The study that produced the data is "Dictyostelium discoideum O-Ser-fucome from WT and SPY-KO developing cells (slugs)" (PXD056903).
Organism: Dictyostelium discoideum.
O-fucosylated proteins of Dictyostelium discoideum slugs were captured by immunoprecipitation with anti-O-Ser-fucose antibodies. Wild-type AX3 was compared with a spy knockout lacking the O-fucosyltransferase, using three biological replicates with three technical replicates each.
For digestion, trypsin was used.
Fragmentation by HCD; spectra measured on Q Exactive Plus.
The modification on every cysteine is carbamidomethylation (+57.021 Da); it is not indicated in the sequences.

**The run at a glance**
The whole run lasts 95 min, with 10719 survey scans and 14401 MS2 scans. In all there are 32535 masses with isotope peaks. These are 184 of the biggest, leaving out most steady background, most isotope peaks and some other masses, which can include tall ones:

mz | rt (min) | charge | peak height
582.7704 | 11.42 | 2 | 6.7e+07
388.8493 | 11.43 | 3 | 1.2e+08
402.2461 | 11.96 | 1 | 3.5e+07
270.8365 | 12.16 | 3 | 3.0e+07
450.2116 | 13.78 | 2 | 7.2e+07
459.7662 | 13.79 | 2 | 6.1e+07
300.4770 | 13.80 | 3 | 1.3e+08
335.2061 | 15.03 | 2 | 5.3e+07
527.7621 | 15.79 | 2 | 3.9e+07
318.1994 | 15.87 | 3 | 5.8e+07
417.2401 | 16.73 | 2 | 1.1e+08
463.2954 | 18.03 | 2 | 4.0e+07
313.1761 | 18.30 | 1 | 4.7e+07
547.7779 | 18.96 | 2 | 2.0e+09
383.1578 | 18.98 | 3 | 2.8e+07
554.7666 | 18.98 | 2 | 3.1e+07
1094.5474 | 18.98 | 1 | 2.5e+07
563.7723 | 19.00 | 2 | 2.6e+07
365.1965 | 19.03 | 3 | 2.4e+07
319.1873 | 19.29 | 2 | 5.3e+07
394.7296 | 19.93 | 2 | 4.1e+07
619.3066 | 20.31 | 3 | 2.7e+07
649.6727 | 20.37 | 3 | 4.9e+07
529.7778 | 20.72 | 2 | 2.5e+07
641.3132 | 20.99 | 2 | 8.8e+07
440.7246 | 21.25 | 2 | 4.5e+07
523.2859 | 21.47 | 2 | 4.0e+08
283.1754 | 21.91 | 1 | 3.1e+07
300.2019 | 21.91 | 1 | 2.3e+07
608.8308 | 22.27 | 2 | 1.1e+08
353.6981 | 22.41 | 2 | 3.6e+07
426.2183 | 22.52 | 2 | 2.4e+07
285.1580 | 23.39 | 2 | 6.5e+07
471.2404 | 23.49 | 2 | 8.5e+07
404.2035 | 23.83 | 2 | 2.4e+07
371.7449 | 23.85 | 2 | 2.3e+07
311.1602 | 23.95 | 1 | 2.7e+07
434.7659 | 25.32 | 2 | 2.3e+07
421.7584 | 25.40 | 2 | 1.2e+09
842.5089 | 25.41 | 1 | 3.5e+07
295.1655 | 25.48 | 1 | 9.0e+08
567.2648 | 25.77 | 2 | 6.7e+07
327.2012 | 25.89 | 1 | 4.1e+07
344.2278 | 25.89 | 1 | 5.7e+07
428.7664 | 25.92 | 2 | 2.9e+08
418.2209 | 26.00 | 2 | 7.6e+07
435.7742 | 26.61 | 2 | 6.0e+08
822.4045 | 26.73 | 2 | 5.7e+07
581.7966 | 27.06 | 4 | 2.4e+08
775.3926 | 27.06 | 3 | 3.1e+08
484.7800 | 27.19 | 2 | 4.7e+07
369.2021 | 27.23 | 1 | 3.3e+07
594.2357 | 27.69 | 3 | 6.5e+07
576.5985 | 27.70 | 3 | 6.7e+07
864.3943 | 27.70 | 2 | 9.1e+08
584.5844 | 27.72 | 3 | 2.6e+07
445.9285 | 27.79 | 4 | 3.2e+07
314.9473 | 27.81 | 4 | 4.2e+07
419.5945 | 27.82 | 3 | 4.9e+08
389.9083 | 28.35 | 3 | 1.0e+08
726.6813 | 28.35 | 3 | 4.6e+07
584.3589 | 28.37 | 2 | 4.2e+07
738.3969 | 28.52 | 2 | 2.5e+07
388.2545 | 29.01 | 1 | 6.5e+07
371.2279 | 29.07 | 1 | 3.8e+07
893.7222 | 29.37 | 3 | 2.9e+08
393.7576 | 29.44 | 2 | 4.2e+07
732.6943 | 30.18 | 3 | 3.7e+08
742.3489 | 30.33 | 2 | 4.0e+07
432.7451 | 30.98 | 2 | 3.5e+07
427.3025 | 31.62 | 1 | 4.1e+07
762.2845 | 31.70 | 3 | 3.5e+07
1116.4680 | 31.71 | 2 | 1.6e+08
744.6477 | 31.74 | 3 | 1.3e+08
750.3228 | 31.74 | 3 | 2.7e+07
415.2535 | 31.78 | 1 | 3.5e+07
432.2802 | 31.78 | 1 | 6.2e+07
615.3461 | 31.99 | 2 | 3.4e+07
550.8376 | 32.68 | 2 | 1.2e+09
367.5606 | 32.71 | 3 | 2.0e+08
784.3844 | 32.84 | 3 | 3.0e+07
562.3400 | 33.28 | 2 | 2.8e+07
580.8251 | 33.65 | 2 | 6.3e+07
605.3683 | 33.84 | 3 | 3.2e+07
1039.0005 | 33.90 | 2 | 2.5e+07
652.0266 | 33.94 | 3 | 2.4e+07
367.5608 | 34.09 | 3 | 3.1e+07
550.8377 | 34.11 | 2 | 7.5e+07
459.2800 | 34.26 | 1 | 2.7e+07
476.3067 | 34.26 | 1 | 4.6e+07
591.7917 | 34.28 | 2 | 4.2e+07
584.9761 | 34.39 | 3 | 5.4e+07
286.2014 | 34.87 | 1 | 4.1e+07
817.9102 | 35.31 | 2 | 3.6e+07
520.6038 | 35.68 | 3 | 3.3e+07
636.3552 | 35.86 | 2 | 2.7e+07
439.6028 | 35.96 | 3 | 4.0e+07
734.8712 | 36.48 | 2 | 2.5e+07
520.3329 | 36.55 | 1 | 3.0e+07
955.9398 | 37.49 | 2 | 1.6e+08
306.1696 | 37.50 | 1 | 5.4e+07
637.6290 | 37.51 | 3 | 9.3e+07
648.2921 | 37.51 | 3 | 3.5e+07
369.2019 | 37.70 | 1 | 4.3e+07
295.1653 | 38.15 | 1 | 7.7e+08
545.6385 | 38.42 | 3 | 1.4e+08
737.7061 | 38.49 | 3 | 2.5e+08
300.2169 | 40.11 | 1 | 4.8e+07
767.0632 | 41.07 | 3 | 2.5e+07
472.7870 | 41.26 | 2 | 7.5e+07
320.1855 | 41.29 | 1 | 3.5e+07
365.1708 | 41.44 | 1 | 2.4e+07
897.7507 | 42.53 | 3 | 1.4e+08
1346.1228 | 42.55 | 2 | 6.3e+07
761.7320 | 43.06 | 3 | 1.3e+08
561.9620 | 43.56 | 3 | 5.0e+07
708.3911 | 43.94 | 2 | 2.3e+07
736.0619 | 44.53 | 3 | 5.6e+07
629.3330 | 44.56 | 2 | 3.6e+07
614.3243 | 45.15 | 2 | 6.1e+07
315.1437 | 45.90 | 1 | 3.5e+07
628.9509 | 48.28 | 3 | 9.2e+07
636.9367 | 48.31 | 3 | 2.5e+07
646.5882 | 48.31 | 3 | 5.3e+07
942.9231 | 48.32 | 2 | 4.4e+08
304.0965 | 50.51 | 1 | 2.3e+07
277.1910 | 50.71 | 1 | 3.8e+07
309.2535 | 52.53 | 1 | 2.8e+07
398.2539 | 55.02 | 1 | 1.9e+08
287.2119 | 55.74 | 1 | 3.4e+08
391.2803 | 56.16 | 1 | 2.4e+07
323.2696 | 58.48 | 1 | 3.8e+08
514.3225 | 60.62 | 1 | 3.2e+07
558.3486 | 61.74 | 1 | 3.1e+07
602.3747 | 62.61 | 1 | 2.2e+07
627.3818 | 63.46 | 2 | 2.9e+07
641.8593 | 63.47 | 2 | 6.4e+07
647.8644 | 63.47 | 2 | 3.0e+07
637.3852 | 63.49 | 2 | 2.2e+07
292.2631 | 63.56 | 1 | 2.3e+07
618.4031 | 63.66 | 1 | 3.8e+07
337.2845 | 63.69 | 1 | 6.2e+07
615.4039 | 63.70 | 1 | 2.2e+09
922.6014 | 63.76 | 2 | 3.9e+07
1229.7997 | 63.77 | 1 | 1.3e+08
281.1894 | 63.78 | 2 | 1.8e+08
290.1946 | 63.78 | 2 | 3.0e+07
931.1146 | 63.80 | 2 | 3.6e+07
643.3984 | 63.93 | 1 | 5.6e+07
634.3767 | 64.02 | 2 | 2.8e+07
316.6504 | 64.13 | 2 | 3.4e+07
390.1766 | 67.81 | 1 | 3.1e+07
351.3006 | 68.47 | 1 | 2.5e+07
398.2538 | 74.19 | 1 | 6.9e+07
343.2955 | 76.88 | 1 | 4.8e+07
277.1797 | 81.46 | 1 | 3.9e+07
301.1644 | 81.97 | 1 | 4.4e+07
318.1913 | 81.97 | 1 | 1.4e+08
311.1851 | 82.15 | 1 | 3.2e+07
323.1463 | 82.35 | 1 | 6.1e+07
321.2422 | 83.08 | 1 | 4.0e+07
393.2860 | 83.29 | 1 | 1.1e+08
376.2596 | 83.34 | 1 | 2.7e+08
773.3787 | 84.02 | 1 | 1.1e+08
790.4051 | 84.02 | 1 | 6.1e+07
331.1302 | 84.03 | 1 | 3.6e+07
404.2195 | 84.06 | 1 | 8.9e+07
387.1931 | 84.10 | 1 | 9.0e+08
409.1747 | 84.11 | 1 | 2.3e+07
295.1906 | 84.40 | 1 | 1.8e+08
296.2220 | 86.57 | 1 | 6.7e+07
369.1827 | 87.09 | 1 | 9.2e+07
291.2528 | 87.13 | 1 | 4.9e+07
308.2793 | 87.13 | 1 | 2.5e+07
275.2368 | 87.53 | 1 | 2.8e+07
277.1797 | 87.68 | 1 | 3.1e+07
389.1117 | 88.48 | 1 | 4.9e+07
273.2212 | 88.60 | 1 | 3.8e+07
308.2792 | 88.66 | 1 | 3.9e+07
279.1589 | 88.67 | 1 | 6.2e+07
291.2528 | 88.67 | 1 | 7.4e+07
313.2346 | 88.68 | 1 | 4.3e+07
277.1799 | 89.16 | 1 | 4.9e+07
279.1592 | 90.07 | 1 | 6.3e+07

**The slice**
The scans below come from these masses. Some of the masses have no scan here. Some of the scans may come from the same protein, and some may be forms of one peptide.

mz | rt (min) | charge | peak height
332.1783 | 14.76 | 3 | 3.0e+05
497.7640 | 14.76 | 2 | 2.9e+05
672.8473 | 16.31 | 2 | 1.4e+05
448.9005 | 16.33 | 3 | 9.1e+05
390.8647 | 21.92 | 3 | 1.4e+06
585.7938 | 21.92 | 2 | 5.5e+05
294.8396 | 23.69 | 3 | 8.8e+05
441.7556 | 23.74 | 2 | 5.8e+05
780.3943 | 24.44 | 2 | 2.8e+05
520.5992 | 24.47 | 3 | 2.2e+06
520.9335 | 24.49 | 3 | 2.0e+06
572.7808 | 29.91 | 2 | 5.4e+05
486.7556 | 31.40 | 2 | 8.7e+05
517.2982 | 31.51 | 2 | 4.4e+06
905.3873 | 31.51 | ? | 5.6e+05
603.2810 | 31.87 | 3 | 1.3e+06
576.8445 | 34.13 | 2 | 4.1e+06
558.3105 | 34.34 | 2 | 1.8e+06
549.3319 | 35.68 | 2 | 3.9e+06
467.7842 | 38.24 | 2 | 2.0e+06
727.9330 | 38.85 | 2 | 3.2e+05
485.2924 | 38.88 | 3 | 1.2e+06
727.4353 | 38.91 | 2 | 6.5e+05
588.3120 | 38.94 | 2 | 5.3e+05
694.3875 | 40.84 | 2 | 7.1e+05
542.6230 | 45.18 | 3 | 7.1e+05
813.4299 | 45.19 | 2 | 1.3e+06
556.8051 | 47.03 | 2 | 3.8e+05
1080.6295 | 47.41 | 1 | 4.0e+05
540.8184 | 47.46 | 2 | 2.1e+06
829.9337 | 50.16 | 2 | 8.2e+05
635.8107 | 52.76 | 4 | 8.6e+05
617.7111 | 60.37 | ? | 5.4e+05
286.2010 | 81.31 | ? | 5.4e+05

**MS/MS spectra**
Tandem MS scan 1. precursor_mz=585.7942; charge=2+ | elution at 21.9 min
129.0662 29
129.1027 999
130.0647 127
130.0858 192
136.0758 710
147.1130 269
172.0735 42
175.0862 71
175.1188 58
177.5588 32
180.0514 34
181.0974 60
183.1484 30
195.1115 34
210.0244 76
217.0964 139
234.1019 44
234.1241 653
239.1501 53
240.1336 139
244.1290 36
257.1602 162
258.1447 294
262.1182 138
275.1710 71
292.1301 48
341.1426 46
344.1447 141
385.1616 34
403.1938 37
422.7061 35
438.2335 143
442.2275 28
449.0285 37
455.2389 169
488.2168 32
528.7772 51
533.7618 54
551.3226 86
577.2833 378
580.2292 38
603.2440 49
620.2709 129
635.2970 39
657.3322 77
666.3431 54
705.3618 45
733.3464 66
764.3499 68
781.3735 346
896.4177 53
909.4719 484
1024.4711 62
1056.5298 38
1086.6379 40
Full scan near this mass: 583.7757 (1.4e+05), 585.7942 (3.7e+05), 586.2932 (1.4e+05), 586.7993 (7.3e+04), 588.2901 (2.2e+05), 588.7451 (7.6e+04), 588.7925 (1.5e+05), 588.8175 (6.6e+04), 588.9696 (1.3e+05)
Interpreted peaks:
- y1-H2O, 129.1027
- y1-NH3, 130.0858
- imm Y, 136.0758
- y1, 147.1130
- a2, 234.1241
- int. KD, 244.1290
- y2-H2O, 257.1602
- y2-NH3, 258.1447
- b2, 262.1182
- y2, 275.1710
- int. YQ, 292.1301
- int. DDI, 344.1447
- y3, 438.2335
- y7++, 455.2389
- b4-NH3, 488.2168
- y8++, 528.7772
- y4, 551.3226
- precursor-NH3++, 577.2833
- b5-NH3, 603.2440
- b5, 620.2709
- y5, 666.3431
- a6, 705.3618
- b6, 733.3464
- y6-NH3, 764.3499
- y6, 781.3735
- b7, 896.4177
- y7, 909.4719
- b8, 1024.4711
- y8, 1056.5298
Ranked matches: {"NFKDDIYQK": 0.99}

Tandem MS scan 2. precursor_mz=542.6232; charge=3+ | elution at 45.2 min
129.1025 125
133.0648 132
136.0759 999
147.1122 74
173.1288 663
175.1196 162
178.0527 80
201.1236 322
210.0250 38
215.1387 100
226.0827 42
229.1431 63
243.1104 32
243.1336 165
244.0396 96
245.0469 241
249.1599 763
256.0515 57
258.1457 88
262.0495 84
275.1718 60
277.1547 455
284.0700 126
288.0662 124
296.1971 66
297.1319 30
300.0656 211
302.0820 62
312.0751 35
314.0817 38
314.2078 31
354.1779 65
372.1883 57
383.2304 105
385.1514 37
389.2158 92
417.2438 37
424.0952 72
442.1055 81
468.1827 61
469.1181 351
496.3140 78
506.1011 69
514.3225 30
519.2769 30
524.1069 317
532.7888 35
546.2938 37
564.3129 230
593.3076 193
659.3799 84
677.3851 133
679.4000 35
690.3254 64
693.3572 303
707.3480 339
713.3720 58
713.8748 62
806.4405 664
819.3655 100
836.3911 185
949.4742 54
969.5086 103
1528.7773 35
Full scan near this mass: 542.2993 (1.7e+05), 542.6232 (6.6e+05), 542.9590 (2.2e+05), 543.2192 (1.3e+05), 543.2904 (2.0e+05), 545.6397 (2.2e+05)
Interpreted peaks:
- y1-H2O, 129.1025
- imm Y, 136.0759
- y1, 147.1122
- a2, 173.1288
- b2, 201.1236
- int. LE-CO, 215.1387
- int. NQ, 243.1104
- int. LE, 243.1336
- int. LY-CO, 249.1599
- y2-NH3, 258.1457
- y2, 275.1718
- int. LY, 277.1547
- b3-H2O, 296.1971
- b3, 314.2078
- y6++, 354.1779
- y3-NH3, 372.1883
- b4-H2O, 383.2304
- y3, 389.2158
- b5-H2O, 496.3140
- b5, 514.3225
- y5, 593.3076
- b6-H2O, 659.3799
- b6, 677.3851
- y6-NH3, 690.3254
- y6, 707.3480
- y12++, 713.3720
- y12++ M+1, 713.8748
- y7-NH3, 819.3655
- y7, 836.3911
- y8, 949.4742
Ranked matches: {"TVLSLYLENGFNQK": 0.99}

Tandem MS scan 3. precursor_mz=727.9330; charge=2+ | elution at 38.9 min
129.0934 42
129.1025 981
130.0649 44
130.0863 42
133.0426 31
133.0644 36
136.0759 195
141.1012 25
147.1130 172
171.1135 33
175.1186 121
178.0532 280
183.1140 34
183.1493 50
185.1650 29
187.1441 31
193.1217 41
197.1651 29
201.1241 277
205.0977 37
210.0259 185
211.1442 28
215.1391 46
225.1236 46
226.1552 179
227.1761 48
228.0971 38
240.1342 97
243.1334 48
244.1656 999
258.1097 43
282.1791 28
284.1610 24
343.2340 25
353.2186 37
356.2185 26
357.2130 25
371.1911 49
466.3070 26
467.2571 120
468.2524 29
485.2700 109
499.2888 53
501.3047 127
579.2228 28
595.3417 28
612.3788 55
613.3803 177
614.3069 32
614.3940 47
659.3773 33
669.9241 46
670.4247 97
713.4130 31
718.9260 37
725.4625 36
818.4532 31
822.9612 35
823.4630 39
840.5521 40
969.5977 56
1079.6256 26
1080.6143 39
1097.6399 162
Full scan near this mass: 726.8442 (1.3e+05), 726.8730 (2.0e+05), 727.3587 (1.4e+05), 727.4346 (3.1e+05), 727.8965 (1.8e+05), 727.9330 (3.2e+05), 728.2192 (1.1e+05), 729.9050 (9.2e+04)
Interpreted peaks:
- y1-H2O, 129.1025
- y1-NH3, 130.0863
- y1, 147.1130
- int. IG, 171.1135
- int. IP-CO, 183.1493
- a2, 201.1241
- int. IP, 211.1442
- int. EL-CO, 215.1391
- int. EL-H2O, 225.1236
- y2-H2O, 226.1552
- int. LI, 227.1761
- int. EL, 243.1334
- y2, 244.1656
- int. QE, 258.1097
- int. ELI, 356.2185
- b3, 357.2130
- int. QEL, 371.1911
- b4-H2O, 467.2571
- b4-NH3, 468.2524
- b4, 485.2700
- int. IKQE, 499.2888
- y5, 501.3047
- y11++, 613.3803
- b5, 614.3069
- y6, 614.3940
- y12++, 669.9241
- y12++ M+1, 670.4247
- precursor-NH3++, 718.9260
- b7-NH3, 823.4630
- y8, 840.5521
- y9, 969.5977
- b10-H2O, 1079.6256
- b10, 1097.6399
Ranked matches: {"DIKQELIIGSIPK at M+1": 0.99}

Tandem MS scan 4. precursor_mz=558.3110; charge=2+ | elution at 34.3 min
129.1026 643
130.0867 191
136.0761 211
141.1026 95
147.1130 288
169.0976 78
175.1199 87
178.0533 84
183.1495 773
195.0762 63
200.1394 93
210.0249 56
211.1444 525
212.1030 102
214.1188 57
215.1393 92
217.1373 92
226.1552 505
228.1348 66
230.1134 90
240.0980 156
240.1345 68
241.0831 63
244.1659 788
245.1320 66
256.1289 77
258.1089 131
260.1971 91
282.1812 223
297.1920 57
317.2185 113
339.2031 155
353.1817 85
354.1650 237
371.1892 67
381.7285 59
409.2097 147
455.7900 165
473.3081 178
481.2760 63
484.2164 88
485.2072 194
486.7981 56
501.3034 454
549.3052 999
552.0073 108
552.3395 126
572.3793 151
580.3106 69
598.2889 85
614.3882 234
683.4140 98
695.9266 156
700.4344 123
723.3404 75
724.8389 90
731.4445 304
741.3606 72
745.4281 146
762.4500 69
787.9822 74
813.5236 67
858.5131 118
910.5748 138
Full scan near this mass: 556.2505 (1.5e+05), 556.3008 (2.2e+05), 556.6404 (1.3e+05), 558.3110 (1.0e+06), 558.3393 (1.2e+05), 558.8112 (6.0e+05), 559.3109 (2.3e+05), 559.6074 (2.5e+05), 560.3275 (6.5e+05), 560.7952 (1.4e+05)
Interpreted peaks:
- y1-H2O, 129.1026
- y1-NH3, 130.0867
- y1, 147.1130
- y2-H2O, 226.1552
- a2, 230.1134
- b2-H2O, 240.0980
- b2-NH3, 241.0831
- y2, 244.1659
- b2, 258.1089
- b3-H2O, 353.1817
- b3-NH3, 354.1650
- b3, 371.1892
- b4-NH3, 485.2072
- y5, 501.3034
- precursor-H2O++, 549.3052
- b5-NH3, 598.2889
- y6, 614.3882
- b7-H2O, 741.3606
- y7, 745.4281
- y8, 858.5131
Ranked matches: {"QELMIGSIPK": 0.99}

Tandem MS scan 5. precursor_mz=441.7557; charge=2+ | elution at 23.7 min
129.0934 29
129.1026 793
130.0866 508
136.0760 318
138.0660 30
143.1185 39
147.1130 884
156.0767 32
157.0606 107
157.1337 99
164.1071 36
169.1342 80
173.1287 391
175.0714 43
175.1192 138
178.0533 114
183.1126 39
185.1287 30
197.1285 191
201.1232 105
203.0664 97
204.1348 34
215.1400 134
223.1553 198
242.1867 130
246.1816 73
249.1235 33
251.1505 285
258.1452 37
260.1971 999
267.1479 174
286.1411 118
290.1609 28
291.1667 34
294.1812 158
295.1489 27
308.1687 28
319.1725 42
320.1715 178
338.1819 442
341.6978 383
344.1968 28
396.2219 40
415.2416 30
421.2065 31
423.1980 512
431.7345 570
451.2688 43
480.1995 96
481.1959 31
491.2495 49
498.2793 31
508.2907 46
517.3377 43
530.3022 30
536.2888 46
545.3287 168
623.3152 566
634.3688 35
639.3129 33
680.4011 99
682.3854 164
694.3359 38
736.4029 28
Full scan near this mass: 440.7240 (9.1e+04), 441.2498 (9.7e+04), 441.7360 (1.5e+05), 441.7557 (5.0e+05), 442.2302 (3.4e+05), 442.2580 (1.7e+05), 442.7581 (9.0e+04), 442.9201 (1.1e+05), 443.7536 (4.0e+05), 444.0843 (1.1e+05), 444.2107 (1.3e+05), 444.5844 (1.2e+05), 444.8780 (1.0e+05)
Interpreted peaks:
- y1-H2O, 129.1026
- y1-NH3, 130.0866
- y1, 147.1130
- a2, 173.1287
- b2-H2O, 183.1126
- b2, 201.1232
- int. LH-CO, 223.1553
- y2-H2O, 242.1867
- int. LH, 251.1505
- y2, 260.1971
- int. LGD, 286.1411
- b3-H2O, 320.1715
- b3, 338.1819
- y6++, 341.6978
- int. HLGD, 423.1980
- b4, 451.2688
- b5, 508.2907
- y5, 545.3287
- b6, 623.3152
- y6, 682.3854
- b7, 736.4029
Ranked matches: {"SLHLGDIK": 0.99}

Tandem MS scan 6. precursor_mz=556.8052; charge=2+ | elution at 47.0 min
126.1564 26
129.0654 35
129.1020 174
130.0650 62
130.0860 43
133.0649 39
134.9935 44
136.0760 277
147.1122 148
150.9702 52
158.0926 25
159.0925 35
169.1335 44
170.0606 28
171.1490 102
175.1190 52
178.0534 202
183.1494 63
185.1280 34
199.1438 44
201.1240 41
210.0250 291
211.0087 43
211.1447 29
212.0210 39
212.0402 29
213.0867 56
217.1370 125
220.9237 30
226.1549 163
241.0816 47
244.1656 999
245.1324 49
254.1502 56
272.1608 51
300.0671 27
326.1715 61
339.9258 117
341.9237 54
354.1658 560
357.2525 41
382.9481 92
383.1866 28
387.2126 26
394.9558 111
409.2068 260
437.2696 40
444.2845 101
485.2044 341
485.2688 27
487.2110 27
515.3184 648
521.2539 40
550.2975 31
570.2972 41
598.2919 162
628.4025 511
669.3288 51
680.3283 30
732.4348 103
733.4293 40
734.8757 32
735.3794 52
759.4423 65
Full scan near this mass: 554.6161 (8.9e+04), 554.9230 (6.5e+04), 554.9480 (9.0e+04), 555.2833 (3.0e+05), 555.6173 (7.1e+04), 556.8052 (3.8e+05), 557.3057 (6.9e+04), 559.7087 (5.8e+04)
Interpreted peaks:
- y1-H2O, 129.1020
- y1-NH3, 130.0860
- y1, 147.1122
- int. IP-CO, 183.1494
- int. IA, 185.1280
- int. SI, 201.1240
- int. IP, 211.1447
- a2, 213.0867
- int. LM-CO, 217.1370
- y2-H2O, 226.1549
- b2, 241.0816
- y2, 244.1656
- int. LM, 245.1324
- int. IAS-H2O, 254.1502
- int. IAS, 272.1608
- a3, 326.1715
- b3, 354.1658
- y3, 357.2525
- y4, 444.2845
- b4, 485.2044
- y5, 515.3184
- a5, 570.2972
- b5, 598.2919
- y6, 628.4025
- b6, 669.3288
- y7, 759.4423
Ranked matches: {"[Gln->pyro-Glu]-QELMIASIPK": 0.99}

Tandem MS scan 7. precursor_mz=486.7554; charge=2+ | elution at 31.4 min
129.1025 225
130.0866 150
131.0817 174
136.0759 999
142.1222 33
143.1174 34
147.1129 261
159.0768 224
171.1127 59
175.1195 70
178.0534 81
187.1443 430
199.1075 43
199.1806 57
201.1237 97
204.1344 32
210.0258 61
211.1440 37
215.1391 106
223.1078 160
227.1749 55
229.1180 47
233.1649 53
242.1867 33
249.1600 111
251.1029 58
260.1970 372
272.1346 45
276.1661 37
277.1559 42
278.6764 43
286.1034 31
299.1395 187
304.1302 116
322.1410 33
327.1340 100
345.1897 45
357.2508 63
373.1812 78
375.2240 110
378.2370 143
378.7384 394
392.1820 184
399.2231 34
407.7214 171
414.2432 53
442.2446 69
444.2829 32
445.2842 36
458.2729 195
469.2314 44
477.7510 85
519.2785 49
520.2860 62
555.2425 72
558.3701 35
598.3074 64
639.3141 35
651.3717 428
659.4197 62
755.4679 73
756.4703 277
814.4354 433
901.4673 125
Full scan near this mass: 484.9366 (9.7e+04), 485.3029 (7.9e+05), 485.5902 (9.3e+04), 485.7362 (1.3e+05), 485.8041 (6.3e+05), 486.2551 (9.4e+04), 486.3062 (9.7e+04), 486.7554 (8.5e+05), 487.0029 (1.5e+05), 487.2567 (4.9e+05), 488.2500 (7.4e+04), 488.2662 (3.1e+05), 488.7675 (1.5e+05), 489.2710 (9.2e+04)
Interpreted peaks:
- y1-H2O, 129.1025
- y1-NH3, 130.0866
- a2, 131.0817
- imm Y, 136.0759
- y1, 147.1129
- b2, 159.0768
- int. ID-CO, 201.1237
- int. SY-CO, 223.1078
- int. ID, 229.1180
- y2-H2O, 242.1867
- int. YI-CO, 249.1600
- int. SY, 251.1029
- y2, 260.1970
- int. YI, 277.1559
- int. YY-CO, 299.1395
- b3-H2O, 304.1302
- b3, 322.1410
- int. YY, 327.1340
- y3, 375.2240
- int. YID, 392.1820
- y6++, 407.7214
- precursor-H2O++, 477.7510
- int. YYID, 555.2425
- y5, 651.3717
- y6, 814.4354
- y7, 901.4673
Ranked matches: {"ASYYIDIK": 0.99}

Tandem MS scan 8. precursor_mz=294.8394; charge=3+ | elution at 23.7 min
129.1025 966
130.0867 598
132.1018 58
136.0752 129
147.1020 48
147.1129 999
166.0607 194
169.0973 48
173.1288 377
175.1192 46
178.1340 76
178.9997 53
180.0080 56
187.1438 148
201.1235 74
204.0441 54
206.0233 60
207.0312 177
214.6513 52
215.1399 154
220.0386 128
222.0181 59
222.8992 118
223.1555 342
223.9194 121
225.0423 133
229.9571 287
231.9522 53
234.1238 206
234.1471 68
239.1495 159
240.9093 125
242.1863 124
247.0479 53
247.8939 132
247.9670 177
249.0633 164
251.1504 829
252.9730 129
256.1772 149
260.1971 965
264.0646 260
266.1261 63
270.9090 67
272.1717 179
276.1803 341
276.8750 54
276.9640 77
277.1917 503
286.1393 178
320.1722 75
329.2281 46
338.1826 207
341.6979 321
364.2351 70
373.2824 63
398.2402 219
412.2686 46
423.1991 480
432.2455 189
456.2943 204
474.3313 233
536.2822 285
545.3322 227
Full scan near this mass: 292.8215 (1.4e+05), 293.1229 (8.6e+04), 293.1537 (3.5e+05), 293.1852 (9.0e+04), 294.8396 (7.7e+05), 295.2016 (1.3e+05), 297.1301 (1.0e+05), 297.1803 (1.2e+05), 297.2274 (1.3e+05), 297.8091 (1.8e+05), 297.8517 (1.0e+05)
The same neutral mass as scan 5, at another charge and at about the same time. Recurring here: that scan's b2, b3, y1, y2, y5 and y6++.
Interpreted peaks:
- y1-H2O, 129.1025
- y1-NH3, 130.0867
- y1, 147.1129
- a2, 173.1288
- b2, 201.1235
- y2-H2O, 242.1863
- y2, 260.1971
- int. LGD, 286.1393
- b3-H2O, 320.1722
- b3, 338.1826
- y6++, 341.6979
- int. LHL, 364.2351
- y7++, 398.2402
- int. HLGD, 423.1991
- y4, 432.2455
- y5, 545.3322
Ranked matches: {"SLHLGDIK": 0.99}

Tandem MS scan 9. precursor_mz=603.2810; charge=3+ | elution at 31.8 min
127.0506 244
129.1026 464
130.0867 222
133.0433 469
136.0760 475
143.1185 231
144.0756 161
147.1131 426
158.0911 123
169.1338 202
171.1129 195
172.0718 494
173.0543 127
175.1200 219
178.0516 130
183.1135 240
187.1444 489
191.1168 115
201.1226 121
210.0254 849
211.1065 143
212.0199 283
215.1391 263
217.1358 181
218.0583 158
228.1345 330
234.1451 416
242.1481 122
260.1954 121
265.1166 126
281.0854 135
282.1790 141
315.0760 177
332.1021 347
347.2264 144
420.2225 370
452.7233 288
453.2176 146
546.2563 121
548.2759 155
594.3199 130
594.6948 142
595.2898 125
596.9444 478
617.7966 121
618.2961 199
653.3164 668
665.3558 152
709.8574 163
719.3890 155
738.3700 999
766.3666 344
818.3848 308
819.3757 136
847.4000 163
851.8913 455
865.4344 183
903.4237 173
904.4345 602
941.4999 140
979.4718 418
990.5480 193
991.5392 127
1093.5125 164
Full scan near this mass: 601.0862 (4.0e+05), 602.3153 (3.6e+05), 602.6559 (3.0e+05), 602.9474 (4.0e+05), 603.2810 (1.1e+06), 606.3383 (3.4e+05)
Interpreted peaks:
- y1-H2O, 129.1026
- y1-NH3, 130.0867
- imm C(cam), 133.0433
- a2, 144.0756
- y1, 147.1131
- b2, 172.0718
- y2, 234.1451
- int. GIA, 242.1481
- b3-NH3, 315.0760
- b3, 332.1021
- y3, 347.2264
- precursor-H2O+++, 596.9444
- y10++, 617.7966
- y10++ M+1, 618.2961
- y11++, 653.3164
- y12++, 709.8574
- y13++, 738.3700
- y14++, 818.3848
Ranked matches: {"NGCGIAFTDHCNILSK at M+1": 0.99}

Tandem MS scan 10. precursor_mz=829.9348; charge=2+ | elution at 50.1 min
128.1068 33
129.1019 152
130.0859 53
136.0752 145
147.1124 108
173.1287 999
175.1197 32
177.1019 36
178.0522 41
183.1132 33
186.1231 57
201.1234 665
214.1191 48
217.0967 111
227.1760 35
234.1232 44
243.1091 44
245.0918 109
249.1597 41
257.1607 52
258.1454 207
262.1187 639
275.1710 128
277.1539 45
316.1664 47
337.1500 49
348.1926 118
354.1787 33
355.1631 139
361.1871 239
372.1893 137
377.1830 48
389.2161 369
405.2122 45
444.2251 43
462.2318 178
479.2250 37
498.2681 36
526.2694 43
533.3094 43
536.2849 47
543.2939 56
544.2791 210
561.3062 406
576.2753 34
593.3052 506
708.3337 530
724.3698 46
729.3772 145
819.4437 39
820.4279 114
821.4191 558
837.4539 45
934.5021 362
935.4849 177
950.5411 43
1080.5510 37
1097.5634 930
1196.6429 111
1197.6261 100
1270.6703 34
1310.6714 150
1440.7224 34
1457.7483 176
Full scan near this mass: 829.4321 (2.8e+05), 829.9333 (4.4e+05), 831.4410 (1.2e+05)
Interpreted peaks:
- y1-H2O, 129.1019
- y1-NH3, 130.0859
- imm Y, 136.0752
- y1, 147.1124
- a2, 173.1287
- b2-H2O, 183.1132
- int. NV-CO, 186.1231
- b2, 201.1234
- int. NV, 214.1191
- int. LL, 227.1760
- int. FN-CO, 234.1232
- int. NQ, 243.1091
- int. YL-CO, 249.1597
- y2-H2O, 257.1607
- y2-NH3, 258.1454
- int. FN, 262.1187
- y2, 275.1710
- int. YL, 277.1539
- b3, 348.1926
- int. VFN, 361.1871
- y3-NH3, 372.1893
- int. NVY, 377.1830
- y3, 389.2161
- b4-H2O, 444.2251
- b4, 462.2318
- a5, 533.3094
- y4, 536.2849
- b5-H2O, 543.2939
- b5-NH3, 544.2791
- b5, 561.3062
- y5-NH3, 576.2753
- y5, 593.3052
- y6, 708.3337
- b6, 724.3698
- y12++, 729.3772
- b7-H2O, 819.4437
- precursor-H2O++, 820.4279
- y7, 821.4191
- b7, 837.4539
- y8, 934.5021
- b8, 950.5411
- y9-NH3, 1080.5510
- y9, 1097.5634
- y10, 1196.6429
- y11, 1310.6714
- y12-NH3, 1440.7224
- y12, 1457.7483
Ranked matches: {"TVFNVYLLDGFNQK at M+1": 0.99}

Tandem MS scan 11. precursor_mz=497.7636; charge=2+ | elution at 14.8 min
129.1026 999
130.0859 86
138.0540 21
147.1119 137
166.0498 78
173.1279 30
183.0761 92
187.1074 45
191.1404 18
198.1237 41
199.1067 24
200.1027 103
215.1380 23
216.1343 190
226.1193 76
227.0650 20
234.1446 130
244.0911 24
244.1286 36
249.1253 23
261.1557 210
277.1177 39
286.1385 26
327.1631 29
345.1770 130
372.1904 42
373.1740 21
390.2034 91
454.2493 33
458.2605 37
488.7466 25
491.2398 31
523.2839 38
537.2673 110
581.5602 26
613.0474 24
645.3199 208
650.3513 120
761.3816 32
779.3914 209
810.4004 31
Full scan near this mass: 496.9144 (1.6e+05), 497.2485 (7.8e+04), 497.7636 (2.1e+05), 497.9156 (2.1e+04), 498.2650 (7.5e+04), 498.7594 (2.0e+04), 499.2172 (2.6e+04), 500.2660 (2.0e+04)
Interpreted peaks:
- y1-H2O, 129.1026
- y1-NH3, 130.0859
- y1, 147.1119
- b2-H2O, 198.1237
- b2-NH3, 199.1067
- b2, 216.1343
- int. EN, 244.0911
- y2-NH3, 244.1286
- int. FE-CO, 249.1253
- y2, 261.1557
- int. FE, 277.1177
- b3-H2O, 327.1631
- b3, 345.1770
- y3-H2O, 372.1904
- y3-NH3, 373.1740
- int. EIF, 390.2034
- y7++, 454.2493
- b4, 458.2605
- y4, 537.2673
- y5, 650.3513
- y6-H2O, 761.3816
- y6, 779.3914
Ranked matches: {"SKEIFENK": 0.99}

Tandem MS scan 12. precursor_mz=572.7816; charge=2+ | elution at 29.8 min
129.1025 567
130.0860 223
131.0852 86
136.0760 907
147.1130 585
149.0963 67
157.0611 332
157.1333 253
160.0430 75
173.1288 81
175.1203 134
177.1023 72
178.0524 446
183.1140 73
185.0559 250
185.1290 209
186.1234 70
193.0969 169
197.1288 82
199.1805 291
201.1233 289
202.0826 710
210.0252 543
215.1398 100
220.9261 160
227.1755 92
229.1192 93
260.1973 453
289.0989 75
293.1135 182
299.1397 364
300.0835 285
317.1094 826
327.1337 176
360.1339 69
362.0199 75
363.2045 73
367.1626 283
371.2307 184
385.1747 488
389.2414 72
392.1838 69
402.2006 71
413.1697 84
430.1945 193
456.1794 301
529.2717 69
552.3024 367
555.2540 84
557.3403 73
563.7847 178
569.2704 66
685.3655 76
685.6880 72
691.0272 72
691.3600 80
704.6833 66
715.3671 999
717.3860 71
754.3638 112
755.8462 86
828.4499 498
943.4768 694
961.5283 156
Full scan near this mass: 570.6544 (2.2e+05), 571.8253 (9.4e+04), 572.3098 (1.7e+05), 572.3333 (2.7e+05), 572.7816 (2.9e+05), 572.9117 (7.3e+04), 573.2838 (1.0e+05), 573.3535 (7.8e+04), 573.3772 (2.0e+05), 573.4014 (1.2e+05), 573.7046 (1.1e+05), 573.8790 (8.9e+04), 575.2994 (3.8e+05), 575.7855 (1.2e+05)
Interpreted peaks:
- y1-H2O, 129.1025
- y1-NH3, 130.0860
- imm Y, 136.0760
- y1, 147.1130
- b2-NH3, 185.0559
- int. DI-CO, 201.1233
- b2, 202.0826
- int. DI, 229.1192
- y2, 260.1973
- int. YE, 293.1135
- int. YY-CO, 299.1397
- b3-NH3, 300.0835
- b3, 317.1094
- int. YY, 327.1337
- y3-H2O, 371.2307
- y3, 389.2414
- int. DIY, 392.1838
- a4, 402.2006
- b4-NH3, 413.1697
- b4, 430.1945
- int. YYE, 456.1794
- y4, 552.3024
- y5, 715.3671
- y6, 828.4499
- y7, 943.4768
Ranked matches: {"SNDIYYEIK": 0.99}

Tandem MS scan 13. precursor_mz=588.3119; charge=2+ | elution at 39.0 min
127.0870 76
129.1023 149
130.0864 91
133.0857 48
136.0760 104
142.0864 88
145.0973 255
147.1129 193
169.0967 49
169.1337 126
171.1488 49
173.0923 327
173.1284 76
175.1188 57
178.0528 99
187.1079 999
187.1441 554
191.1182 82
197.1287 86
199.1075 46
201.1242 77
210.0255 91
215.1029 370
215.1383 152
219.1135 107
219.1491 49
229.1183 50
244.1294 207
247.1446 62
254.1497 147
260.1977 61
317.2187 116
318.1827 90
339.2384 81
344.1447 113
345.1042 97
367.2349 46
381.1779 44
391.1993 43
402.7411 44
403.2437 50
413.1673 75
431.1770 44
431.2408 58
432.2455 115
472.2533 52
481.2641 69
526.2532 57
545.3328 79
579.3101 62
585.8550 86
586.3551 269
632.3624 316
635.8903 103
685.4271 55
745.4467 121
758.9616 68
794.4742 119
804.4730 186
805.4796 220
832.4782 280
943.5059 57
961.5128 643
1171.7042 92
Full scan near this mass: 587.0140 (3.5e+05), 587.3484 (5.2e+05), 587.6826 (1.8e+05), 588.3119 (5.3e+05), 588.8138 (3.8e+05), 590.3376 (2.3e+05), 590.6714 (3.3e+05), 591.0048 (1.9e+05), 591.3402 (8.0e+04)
Interpreted peaks:
- y1-H2O, 129.1023
- y1-NH3, 130.0864
- y1, 147.1129
- int. SL-CO, 173.1284
- a2, 187.1079
- int. SL, 201.1242
- b2, 215.1029
- int. VE, 229.1183
- y2, 260.1977
- y3, 317.2187
- b3, 344.1447
- b4-H2O, 413.1673
- b4, 431.1770
- y4, 432.2455
- y9++, 481.2641
- b5-H2O, 526.2532
- y5, 545.3328
- precursor-H2O++, 579.3101
- y6, 632.3624
- y7, 745.4467
- y8, 832.4782
- y9-H2O, 943.5059
- y9, 961.5128
Ranked matches: {"DVESLSLDGLK": 0.99}

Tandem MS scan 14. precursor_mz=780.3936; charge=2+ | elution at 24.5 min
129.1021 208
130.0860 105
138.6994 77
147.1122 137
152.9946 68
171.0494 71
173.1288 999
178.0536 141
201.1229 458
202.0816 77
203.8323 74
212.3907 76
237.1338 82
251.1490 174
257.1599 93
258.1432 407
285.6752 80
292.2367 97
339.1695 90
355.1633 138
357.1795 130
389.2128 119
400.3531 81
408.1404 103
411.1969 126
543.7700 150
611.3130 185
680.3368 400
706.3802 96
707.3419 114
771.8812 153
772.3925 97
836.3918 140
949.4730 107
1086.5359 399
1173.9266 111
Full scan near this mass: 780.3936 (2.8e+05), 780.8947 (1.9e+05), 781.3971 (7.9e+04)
Interpreted peaks:
- y1-H2O, 129.1021
- y1-NH3, 130.0860
- y1, 147.1122
- a2, 173.1288
- b2, 201.1229
- int. VH, 237.1338
- int. HL, 251.1490
- y2-H2O, 257.1599
- y2-NH3, 258.1432
- b4-H2O, 357.1795
- y3, 389.2128
- int. SSVH, 411.1969
- y9++, 543.7700
- b6, 611.3130
- y12++, 680.3368
- b7-H2O, 706.3802
- y6, 707.3419
- precursor-NH3++, 771.8812
- y7, 836.3918
- y8, 949.4730
- y9, 1086.5359
Ranked matches: {"TVSSVHLENGFNQK": 0.99}

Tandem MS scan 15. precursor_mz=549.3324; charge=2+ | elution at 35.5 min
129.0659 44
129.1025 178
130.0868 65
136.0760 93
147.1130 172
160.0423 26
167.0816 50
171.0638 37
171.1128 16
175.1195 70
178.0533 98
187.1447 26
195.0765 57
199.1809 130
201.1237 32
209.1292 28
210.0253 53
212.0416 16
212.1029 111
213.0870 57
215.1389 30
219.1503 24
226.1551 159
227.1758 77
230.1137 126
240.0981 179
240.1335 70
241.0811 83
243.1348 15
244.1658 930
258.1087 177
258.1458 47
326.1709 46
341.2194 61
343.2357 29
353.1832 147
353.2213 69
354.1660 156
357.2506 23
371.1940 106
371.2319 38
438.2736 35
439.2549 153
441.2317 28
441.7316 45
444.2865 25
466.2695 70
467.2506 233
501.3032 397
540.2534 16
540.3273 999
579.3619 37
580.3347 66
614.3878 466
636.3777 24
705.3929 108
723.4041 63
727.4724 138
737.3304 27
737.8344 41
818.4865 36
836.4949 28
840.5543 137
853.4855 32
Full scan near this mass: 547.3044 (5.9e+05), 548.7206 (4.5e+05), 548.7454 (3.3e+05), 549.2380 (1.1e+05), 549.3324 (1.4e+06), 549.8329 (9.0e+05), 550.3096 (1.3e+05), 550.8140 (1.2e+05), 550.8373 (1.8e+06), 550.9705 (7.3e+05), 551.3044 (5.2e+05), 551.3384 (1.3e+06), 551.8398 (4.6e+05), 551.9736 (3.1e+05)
Interpreted peaks:
- y1-H2O, 129.1025
- y1-NH3, 130.0868
- y1, 147.1130
- int. IG, 171.1128
- int. LI-CO, 199.1809
- int. SI, 201.1237
- int. EL-CO, 215.1389
- y2-H2O, 226.1551
- int. LI, 227.1758
- a2, 230.1137
- b2-H2O, 240.0981
- int. IGS-H2O, 240.1335
- b2-NH3, 241.0811
- int. EL, 243.1348
- y2, 244.1658
- b2, 258.1087
- int. IGS, 258.1458
- b3-H2O, 353.1832
- b3-NH3, 354.1660
- y3, 357.2506
- b3, 371.1940
- int. IIGS, 371.2319
- y4, 444.2865
- b4-H2O, 466.2695
- b4-NH3, 467.2506
- y5, 501.3032
- precursor-H2O++, 540.3273
- b5-NH3, 580.3347
- y6, 614.3878
- b6-H2O, 636.3777
- b7-H2O, 723.4041
- y7, 727.4724
- b8-H2O, 836.4949
- y8, 840.5543
Ranked matches: {"QELIIGSIPK": 0.99}

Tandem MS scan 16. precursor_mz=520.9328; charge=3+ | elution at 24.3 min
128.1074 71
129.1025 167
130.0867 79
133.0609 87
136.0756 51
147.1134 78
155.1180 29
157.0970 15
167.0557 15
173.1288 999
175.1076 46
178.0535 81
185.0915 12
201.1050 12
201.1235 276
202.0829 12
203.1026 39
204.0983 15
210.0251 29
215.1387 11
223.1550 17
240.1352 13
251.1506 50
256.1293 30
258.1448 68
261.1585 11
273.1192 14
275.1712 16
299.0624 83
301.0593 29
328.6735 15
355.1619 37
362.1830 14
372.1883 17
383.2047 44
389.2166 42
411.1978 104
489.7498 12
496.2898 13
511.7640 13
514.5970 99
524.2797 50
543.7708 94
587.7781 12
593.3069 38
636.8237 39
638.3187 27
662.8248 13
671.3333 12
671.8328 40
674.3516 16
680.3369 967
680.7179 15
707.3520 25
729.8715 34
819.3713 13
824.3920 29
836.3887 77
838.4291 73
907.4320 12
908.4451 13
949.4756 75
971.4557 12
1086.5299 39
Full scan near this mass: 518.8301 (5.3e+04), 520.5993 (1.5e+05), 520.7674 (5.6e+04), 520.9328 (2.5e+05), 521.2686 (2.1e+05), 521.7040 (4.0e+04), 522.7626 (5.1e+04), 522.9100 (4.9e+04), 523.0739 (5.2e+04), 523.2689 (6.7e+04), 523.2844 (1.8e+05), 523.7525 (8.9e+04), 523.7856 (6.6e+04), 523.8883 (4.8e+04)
Interpreted peaks:
- y1-H2O, 129.1025
- y1-NH3, 130.0867
- y1, 147.1134
- a2, 173.1288
- b2, 201.1235
- int. HL-CO, 223.1550
- int. HL, 251.1506
- y2-NH3, 258.1448
- y2, 275.1712
- y3-NH3, 372.1883
- y3, 389.2166
- int. SSVH, 411.1978
- precursor-H2O+++, 514.5970
- y9++, 543.7708
- y5, 593.3069
- y11++, 636.8237
- y12-H2O++, 671.3333
- y12-NH3++, 671.8328
- y12++, 680.3369
- y6, 707.3520
- y13++, 729.8715
- y7-NH3, 819.3713
- y7, 836.3887
- y8, 949.4756
- y9, 1086.5299
Ranked matches: {"TVSSVHLENGFNQK at M+1": 0.99}

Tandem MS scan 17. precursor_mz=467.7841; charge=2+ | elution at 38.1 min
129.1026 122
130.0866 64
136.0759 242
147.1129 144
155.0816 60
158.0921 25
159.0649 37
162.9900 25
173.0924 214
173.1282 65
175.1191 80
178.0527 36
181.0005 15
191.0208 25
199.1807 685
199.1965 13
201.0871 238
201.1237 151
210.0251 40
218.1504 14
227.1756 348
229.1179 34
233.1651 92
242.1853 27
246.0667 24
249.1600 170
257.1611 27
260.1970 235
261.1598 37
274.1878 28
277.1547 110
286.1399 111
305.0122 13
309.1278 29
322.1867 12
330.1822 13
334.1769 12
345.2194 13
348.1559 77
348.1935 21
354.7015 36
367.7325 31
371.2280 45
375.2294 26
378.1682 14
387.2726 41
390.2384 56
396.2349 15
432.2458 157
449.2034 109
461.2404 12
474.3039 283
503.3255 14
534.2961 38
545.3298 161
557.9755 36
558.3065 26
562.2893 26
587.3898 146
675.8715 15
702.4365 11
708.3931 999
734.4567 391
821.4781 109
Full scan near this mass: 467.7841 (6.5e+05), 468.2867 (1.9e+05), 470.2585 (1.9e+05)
Interpreted peaks:
- y1-H2O, 129.1026
- y1-NH3, 130.0866
- imm Y, 136.0759
- y1, 147.1129
- a2, 199.1807
- int. DI-CO, 201.1237
- b2, 227.1756
- int. DI, 229.1179
- y2-H2O, 242.1853
- int. LY-CO, 249.1600
- y2, 260.1970
- int. LY, 277.1547
- int. LGD, 286.1399
- int. YLG, 334.1769
- y6++, 354.7015
- b3, 390.2384
- y4, 432.2458
- int. YLGD, 449.2034
- b4, 503.3255
- y5, 545.3298
- y6, 708.3931
- y7, 821.4781
Ranked matches: {"LLYLGDIK": 0.99}

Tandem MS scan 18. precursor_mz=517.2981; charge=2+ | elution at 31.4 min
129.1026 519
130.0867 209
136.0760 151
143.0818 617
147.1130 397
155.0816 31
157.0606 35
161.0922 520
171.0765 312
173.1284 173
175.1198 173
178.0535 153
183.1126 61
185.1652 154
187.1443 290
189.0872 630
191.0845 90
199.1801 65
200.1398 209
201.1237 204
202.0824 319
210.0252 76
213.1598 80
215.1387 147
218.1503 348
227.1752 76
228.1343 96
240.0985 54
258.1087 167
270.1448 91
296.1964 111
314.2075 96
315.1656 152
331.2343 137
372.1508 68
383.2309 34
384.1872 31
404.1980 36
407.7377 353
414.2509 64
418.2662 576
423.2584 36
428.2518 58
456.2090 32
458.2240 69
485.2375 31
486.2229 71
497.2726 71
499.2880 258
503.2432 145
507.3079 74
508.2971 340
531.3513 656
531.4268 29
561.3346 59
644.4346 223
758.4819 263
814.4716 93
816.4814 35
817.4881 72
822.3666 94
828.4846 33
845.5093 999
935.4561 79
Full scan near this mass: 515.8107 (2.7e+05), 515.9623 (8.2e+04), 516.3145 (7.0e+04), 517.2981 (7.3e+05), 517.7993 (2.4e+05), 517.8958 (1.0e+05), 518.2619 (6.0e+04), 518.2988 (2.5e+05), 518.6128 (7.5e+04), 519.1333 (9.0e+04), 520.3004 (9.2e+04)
Interpreted peaks:
- y1-H2O, 129.1026
- y1-NH3, 130.0867
- y1, 147.1130
- a2, 161.0922
- b2-H2O, 171.0765
- b2, 189.0872
- int. IL-CO, 199.1801
- y2-H2O, 200.1398
- y2-NH3, 201.1237
- int. SN, 202.0824
- y2, 218.1503
- int. IL, 227.1752
- int. NI, 228.1343
- b3-H2O, 258.1087
- y3-NH3, 314.2075
- int. SNI, 315.1656
- y3, 331.2343
- b4-H2O, 372.1508
- y8-H2O++, 414.2509
- y4, 418.2662
- y8++, 423.2584
- int. SNIL, 428.2518
- b5-H2O, 485.2375
- b5-NH3, 486.2229
- b5, 503.2432
- precursor-H2O++, 508.2971
- y5, 531.3513
- y6, 644.4346
- y7, 758.4819
- y8-NH3, 828.4846
- y8, 845.5093
Ranked matches: {"STSNILSLAK": 0.99}

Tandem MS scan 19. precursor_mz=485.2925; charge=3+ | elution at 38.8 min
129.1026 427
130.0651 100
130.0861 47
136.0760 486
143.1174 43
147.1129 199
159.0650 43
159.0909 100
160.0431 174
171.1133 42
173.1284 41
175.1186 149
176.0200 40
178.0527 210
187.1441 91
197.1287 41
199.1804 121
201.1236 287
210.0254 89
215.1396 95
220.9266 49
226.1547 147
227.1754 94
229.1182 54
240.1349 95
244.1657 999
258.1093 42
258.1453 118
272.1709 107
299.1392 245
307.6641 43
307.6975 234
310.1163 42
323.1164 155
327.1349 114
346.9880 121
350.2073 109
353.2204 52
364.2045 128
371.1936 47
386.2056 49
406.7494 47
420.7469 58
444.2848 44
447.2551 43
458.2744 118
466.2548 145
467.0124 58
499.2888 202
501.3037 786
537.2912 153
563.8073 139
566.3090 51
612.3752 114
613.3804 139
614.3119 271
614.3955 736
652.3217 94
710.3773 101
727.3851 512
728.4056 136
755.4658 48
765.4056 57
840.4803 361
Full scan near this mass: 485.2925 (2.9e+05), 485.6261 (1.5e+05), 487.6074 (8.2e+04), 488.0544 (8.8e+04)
Relative to scan 15, the neutral mass is about 356.21 Da heavier. Recurring here: that scan's y1, y2, y4, y5 and y6. Shifted by that mass: that scan's b2 to 614.3119 (b5 here), b3 to 727.3851 (b6 here).
Interpreted peaks:
- y1-H2O, 129.1026
- y1-NH3, 130.0861
- int. IG-CO, 143.1174
- y1, 147.1129
- int. IG, 171.1133
- int. LI-CO, 199.1804
- a2, 201.1236
- y2-H2O, 226.1547
- int. LI, 227.1754
- b2, 229.1182
- int. IGS-H2O, 240.1349
- y2, 244.1657
- int. QE, 258.1093
- int. IGS, 258.1453
- b5++, 307.6641
- y6++, 307.6975
- b6++, 364.2045
- int. QEL, 371.1936
- int. KQE, 386.2056
- b7++, 420.7469
- y4, 444.2848
- int. IKQE, 499.2888
- y5, 501.3037
- y11++, 613.3804
- b5, 614.3119
- y6, 614.3955
- b6-NH3, 710.3773
- b6, 727.3851
- b7, 840.4803
Ranked matches: {"DIKQELIIGSIPK": 0.99}

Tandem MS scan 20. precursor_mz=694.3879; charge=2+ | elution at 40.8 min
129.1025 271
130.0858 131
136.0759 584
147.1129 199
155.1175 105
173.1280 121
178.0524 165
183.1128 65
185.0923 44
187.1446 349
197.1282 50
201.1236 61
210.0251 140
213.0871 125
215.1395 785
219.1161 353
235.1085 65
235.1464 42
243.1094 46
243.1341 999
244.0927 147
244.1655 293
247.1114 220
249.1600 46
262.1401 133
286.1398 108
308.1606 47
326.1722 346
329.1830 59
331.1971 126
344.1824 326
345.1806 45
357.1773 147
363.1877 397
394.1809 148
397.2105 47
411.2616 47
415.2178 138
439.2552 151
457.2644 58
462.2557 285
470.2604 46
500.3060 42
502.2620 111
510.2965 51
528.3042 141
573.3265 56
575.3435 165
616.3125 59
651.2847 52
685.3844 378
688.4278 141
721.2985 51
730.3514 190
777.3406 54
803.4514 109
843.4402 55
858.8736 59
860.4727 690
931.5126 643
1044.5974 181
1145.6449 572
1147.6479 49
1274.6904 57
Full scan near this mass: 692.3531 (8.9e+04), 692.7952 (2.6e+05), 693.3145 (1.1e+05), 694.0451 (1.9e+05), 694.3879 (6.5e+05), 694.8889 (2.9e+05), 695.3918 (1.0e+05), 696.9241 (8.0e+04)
Interpreted peaks:
- y1-H2O, 129.1025
- y1-NH3, 130.0858
- y1, 147.1129
- int. VT-CO, 173.1280
- int. VT-H2O, 183.1128
- int. VT, 201.1236
- a2, 215.1395
- b2, 243.1341
- int. AGD, 244.0927
- y2, 262.1401
- int. GDI, 286.1398
- b3-H2O, 326.1722
- b3, 344.1824
- y3-H2O, 345.1806
- int. LAGD, 357.1773
- y3, 363.1877
- int. ETLA, 415.2178
- b4-H2O, 439.2552
- b4, 457.2644
- y4, 462.2557
- a5, 500.3060
- b5-H2O, 510.2965
- b5, 528.3042
- y11++, 573.3265
- y5, 575.3435
- precursor-H2O++, 685.3844
- y6, 688.4278
- y7, 803.4514
- y8-NH3, 843.4402
- y8, 860.4727
- y9, 931.5126
- y10, 1044.5974
- y11, 1145.6449
- y12, 1274.6904
Ranked matches: {"IETLAGDILVTDK": 0.99}

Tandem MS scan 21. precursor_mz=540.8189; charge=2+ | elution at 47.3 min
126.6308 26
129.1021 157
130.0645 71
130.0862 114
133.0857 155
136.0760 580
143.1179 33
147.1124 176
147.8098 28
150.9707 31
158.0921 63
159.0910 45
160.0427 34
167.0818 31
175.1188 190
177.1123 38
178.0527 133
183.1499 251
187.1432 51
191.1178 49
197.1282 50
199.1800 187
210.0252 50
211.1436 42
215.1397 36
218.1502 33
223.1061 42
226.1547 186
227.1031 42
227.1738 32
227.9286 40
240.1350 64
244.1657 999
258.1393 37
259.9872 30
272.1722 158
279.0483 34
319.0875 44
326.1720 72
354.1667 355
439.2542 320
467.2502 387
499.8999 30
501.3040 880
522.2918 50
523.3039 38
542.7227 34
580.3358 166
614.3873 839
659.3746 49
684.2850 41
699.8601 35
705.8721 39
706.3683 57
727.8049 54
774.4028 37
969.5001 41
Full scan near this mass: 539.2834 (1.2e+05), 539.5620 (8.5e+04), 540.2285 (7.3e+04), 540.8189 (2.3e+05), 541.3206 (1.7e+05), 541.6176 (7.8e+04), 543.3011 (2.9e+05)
Against scan 15, this peptide measures about 17.03 Da lighter. Shared peaks include that scan's y1, y2, y5 and y6. Shifted by that mass: that scan's b3 to 354.1667.
Interpreted peaks:
- y1-H2O, 129.1021
- y1-NH3, 130.0862
- y1, 147.1124
- int. IP-CO, 183.1499
- int. LI-CO, 199.1800
- int. IP, 211.1436
- y2-H2O, 226.1547
- int. LI, 227.1738
- y2, 244.1657
- a3, 326.1720
- b3, 354.1667
- a4, 439.2542
- b4, 467.2502
- y5, 501.3040
- b5, 580.3358
- y6, 614.3873
Ranked matches: {"[Gln->pyro-Glu]-QELIIGSIPK": 0.95}

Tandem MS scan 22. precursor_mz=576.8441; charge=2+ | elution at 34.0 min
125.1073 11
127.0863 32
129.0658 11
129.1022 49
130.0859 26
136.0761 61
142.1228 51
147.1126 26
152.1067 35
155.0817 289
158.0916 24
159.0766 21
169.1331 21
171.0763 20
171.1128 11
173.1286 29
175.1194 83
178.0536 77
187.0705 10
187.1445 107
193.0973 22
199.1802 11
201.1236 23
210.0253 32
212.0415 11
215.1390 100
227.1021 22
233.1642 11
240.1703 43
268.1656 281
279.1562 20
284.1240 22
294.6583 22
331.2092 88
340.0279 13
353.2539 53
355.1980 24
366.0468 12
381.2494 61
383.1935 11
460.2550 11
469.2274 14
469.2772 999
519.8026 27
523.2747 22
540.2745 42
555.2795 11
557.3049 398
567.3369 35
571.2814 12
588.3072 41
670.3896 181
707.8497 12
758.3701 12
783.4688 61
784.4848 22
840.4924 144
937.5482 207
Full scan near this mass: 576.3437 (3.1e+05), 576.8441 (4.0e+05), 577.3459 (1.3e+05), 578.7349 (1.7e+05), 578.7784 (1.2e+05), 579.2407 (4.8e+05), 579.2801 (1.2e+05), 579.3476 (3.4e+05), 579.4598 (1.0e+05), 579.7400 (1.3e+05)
Interpreted peaks:
- int. PG-CO, 127.0863
- int. PG, 155.0817
- y1-NH3, 158.0916
- int. EG-CO, 159.0766
- int. GI, 171.1128
- y1, 175.1194
- int. EG, 187.0705
- a2, 187.1445
- b2, 215.1390
- int. PE, 227.1021
- int. PGI, 268.1656
- y5++, 279.1562
- int. PEG, 284.1240
- y3, 331.2092
- int. PGIL, 381.2494
- int. PEGV, 383.1935
- y4, 460.2550
- y9++, 469.2772
- y10++, 519.8026
- y5-NH3, 540.2745
- y5, 557.3049
- precursor-H2O++, 567.3369
- y6, 670.3896
- y7, 783.4688
- y8, 840.4924
- y9, 937.5482
Ranked matches: {"LTPGILPEGVR at M+1": 0.99}

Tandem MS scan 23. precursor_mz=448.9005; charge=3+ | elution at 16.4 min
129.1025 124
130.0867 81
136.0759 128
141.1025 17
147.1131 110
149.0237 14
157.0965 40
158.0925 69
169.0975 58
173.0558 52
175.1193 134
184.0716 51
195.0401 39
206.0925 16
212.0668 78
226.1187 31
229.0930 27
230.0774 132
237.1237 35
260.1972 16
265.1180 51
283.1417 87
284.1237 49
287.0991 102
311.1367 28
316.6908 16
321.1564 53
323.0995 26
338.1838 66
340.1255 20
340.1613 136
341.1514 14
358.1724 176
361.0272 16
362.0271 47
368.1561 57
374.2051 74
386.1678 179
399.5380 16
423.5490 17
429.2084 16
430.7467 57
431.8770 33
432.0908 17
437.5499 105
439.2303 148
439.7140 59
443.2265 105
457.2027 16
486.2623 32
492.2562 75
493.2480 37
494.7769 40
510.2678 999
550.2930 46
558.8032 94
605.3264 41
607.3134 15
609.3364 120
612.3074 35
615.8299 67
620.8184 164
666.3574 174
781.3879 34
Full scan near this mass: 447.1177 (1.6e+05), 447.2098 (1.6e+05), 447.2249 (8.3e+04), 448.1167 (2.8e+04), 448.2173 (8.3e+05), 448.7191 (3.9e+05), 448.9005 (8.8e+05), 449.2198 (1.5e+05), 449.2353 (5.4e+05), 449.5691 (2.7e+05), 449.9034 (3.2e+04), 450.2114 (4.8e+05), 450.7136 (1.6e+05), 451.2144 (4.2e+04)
Interpreted peaks:
- y1-H2O, 129.1025
- y1-NH3, 130.0867
- y1, 147.1131
- b2-NH3, 212.0668
- b2, 229.0930
- y2, 260.1972
- y5++, 316.6908
- b3-NH3, 340.1255
- y6++, 374.2051
- y7++, 430.7467
- precursor-NH3+++, 443.2265
- y8-NH3++, 486.2623
- y8++, 494.7769
- y9-NH3++, 550.2930
- y9++, 558.8032
- y10-NH3++, 607.3134
- y10++, 615.8299
Ranked matches: {"NNQQLDRDTIK": 0.99}

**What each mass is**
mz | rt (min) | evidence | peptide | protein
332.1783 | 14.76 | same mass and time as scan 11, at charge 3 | SKEIFENK | FNIP repeat-containing protein (Q1ZXF9)
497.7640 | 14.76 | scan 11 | SKEIFENK | FNIP repeat-containing protein (Q1ZXF9)
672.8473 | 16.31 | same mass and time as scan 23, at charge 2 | NNQQLDRDTIK | FNIP repeat-containing protein (Q1ZXF9)
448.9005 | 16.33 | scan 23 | NNQQLDRDTIK | FNIP repeat-containing protein (Q1ZXF9)
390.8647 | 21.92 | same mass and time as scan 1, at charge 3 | NFKDDIYQK | FNIP repeat-containing protein (Q1ZXF9)
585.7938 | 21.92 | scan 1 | NFKDDIYQK | FNIP repeat-containing protein (Q1ZXF9)
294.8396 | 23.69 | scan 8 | SLHLGDIK | FNIP repeat-containing protein (Q1ZXF9)
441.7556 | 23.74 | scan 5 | SLHLGDIK | FNIP repeat-containing protein (Q1ZXF9)
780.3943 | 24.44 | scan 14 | TVSSVHLENGFNQK | FNIP repeat-containing protein (Q1ZXF9)
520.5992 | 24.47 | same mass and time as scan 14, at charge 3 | TVSSVHLENGFNQK | FNIP repeat-containing protein (Q1ZXF9)
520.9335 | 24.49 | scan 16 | TVSSVHLENGFNQK at M+1 | FNIP repeat-containing protein (Q1ZXF9)
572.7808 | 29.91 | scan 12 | SNDIYYEIK | FNIP repeat-containing protein (Q1ZXF9)
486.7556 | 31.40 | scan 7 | ASYYIDIK | FNIP repeat-containing protein (Q1ZXF9)
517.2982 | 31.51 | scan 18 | STSNILSLAK | FNIP repeat-containing protein (Q1ZXF9)
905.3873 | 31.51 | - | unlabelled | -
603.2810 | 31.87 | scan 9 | NGCGIAFTDHCNILSK at M+1 | FNIP repeat-containing protein (Q1ZXF9)
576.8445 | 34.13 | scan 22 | LTPGILPEGVR at M+1 | FNIP repeat-containing protein (Q1ZXF9)
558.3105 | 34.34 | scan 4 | QELMIGSIPK | FNIP repeat-containing protein (Q1ZXF9)
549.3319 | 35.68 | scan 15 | QELIIGSIPK | FNIP repeat-containing protein (Q1ZXF9)
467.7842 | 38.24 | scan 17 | LLYLGDIK | FNIP repeat-containing protein (Q1ZXF9)
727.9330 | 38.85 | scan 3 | DIKQELIIGSIPK at M+1 | FNIP repeat-containing protein (Q1ZXF9)
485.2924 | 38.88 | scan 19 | DIKQELIIGSIPK | FNIP repeat-containing protein (Q1ZXF9)
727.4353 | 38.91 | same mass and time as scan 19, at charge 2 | DIKQELIIGSIPK | FNIP repeat-containing protein (Q1ZXF9)
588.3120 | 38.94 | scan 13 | DVESLSLDGLK | FNIP repeat-containing protein (Q1ZXF9)
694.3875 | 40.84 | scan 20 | IETLAGDILVTDK | FNIP repeat-containing protein (Q1ZXF9)
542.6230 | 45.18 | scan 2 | TVLSLYLENGFNQK | FNIP repeat-containing protein (Q1ZXF9)
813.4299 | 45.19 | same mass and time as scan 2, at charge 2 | TVLSLYLENGFNQK | FNIP repeat-containing protein (Q1ZXF9)
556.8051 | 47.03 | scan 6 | [Gln->pyro-Glu]-QELMIASIPK | FNIP repeat-containing protein (Q1ZXF9)
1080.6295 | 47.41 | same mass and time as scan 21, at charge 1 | [Gln->pyro-Glu]-QELIIGSIPK | FNIP repeat-containing protein (Q1ZXF9)
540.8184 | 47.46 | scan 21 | [Gln->pyro-Glu]-QELIIGSIPK | FNIP repeat-containing protein (Q1ZXF9)
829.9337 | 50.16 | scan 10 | TVFNVYLLDGFNQK at M+1 | FNIP repeat-containing protein (Q1ZXF9)
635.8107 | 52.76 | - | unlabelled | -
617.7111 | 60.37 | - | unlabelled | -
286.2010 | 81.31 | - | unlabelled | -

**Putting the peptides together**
- Scans 1, 2, 3, 4, 5, 6, 7, 8, 9, 10, 11, 12, 13, 14, 15, 16, 17, 18, 19, 20, 21, 22 and 23: 19 peptides of FNIP repeat-containing protein (DDB_G0283195, Q1ZXF9). These scans cover residues 64-71, 73-80, 118-130, 240-250, 315-333, 348-356, 429-439, 534-549, 579-610, 618-660 and 666-692 of its 1007 residues.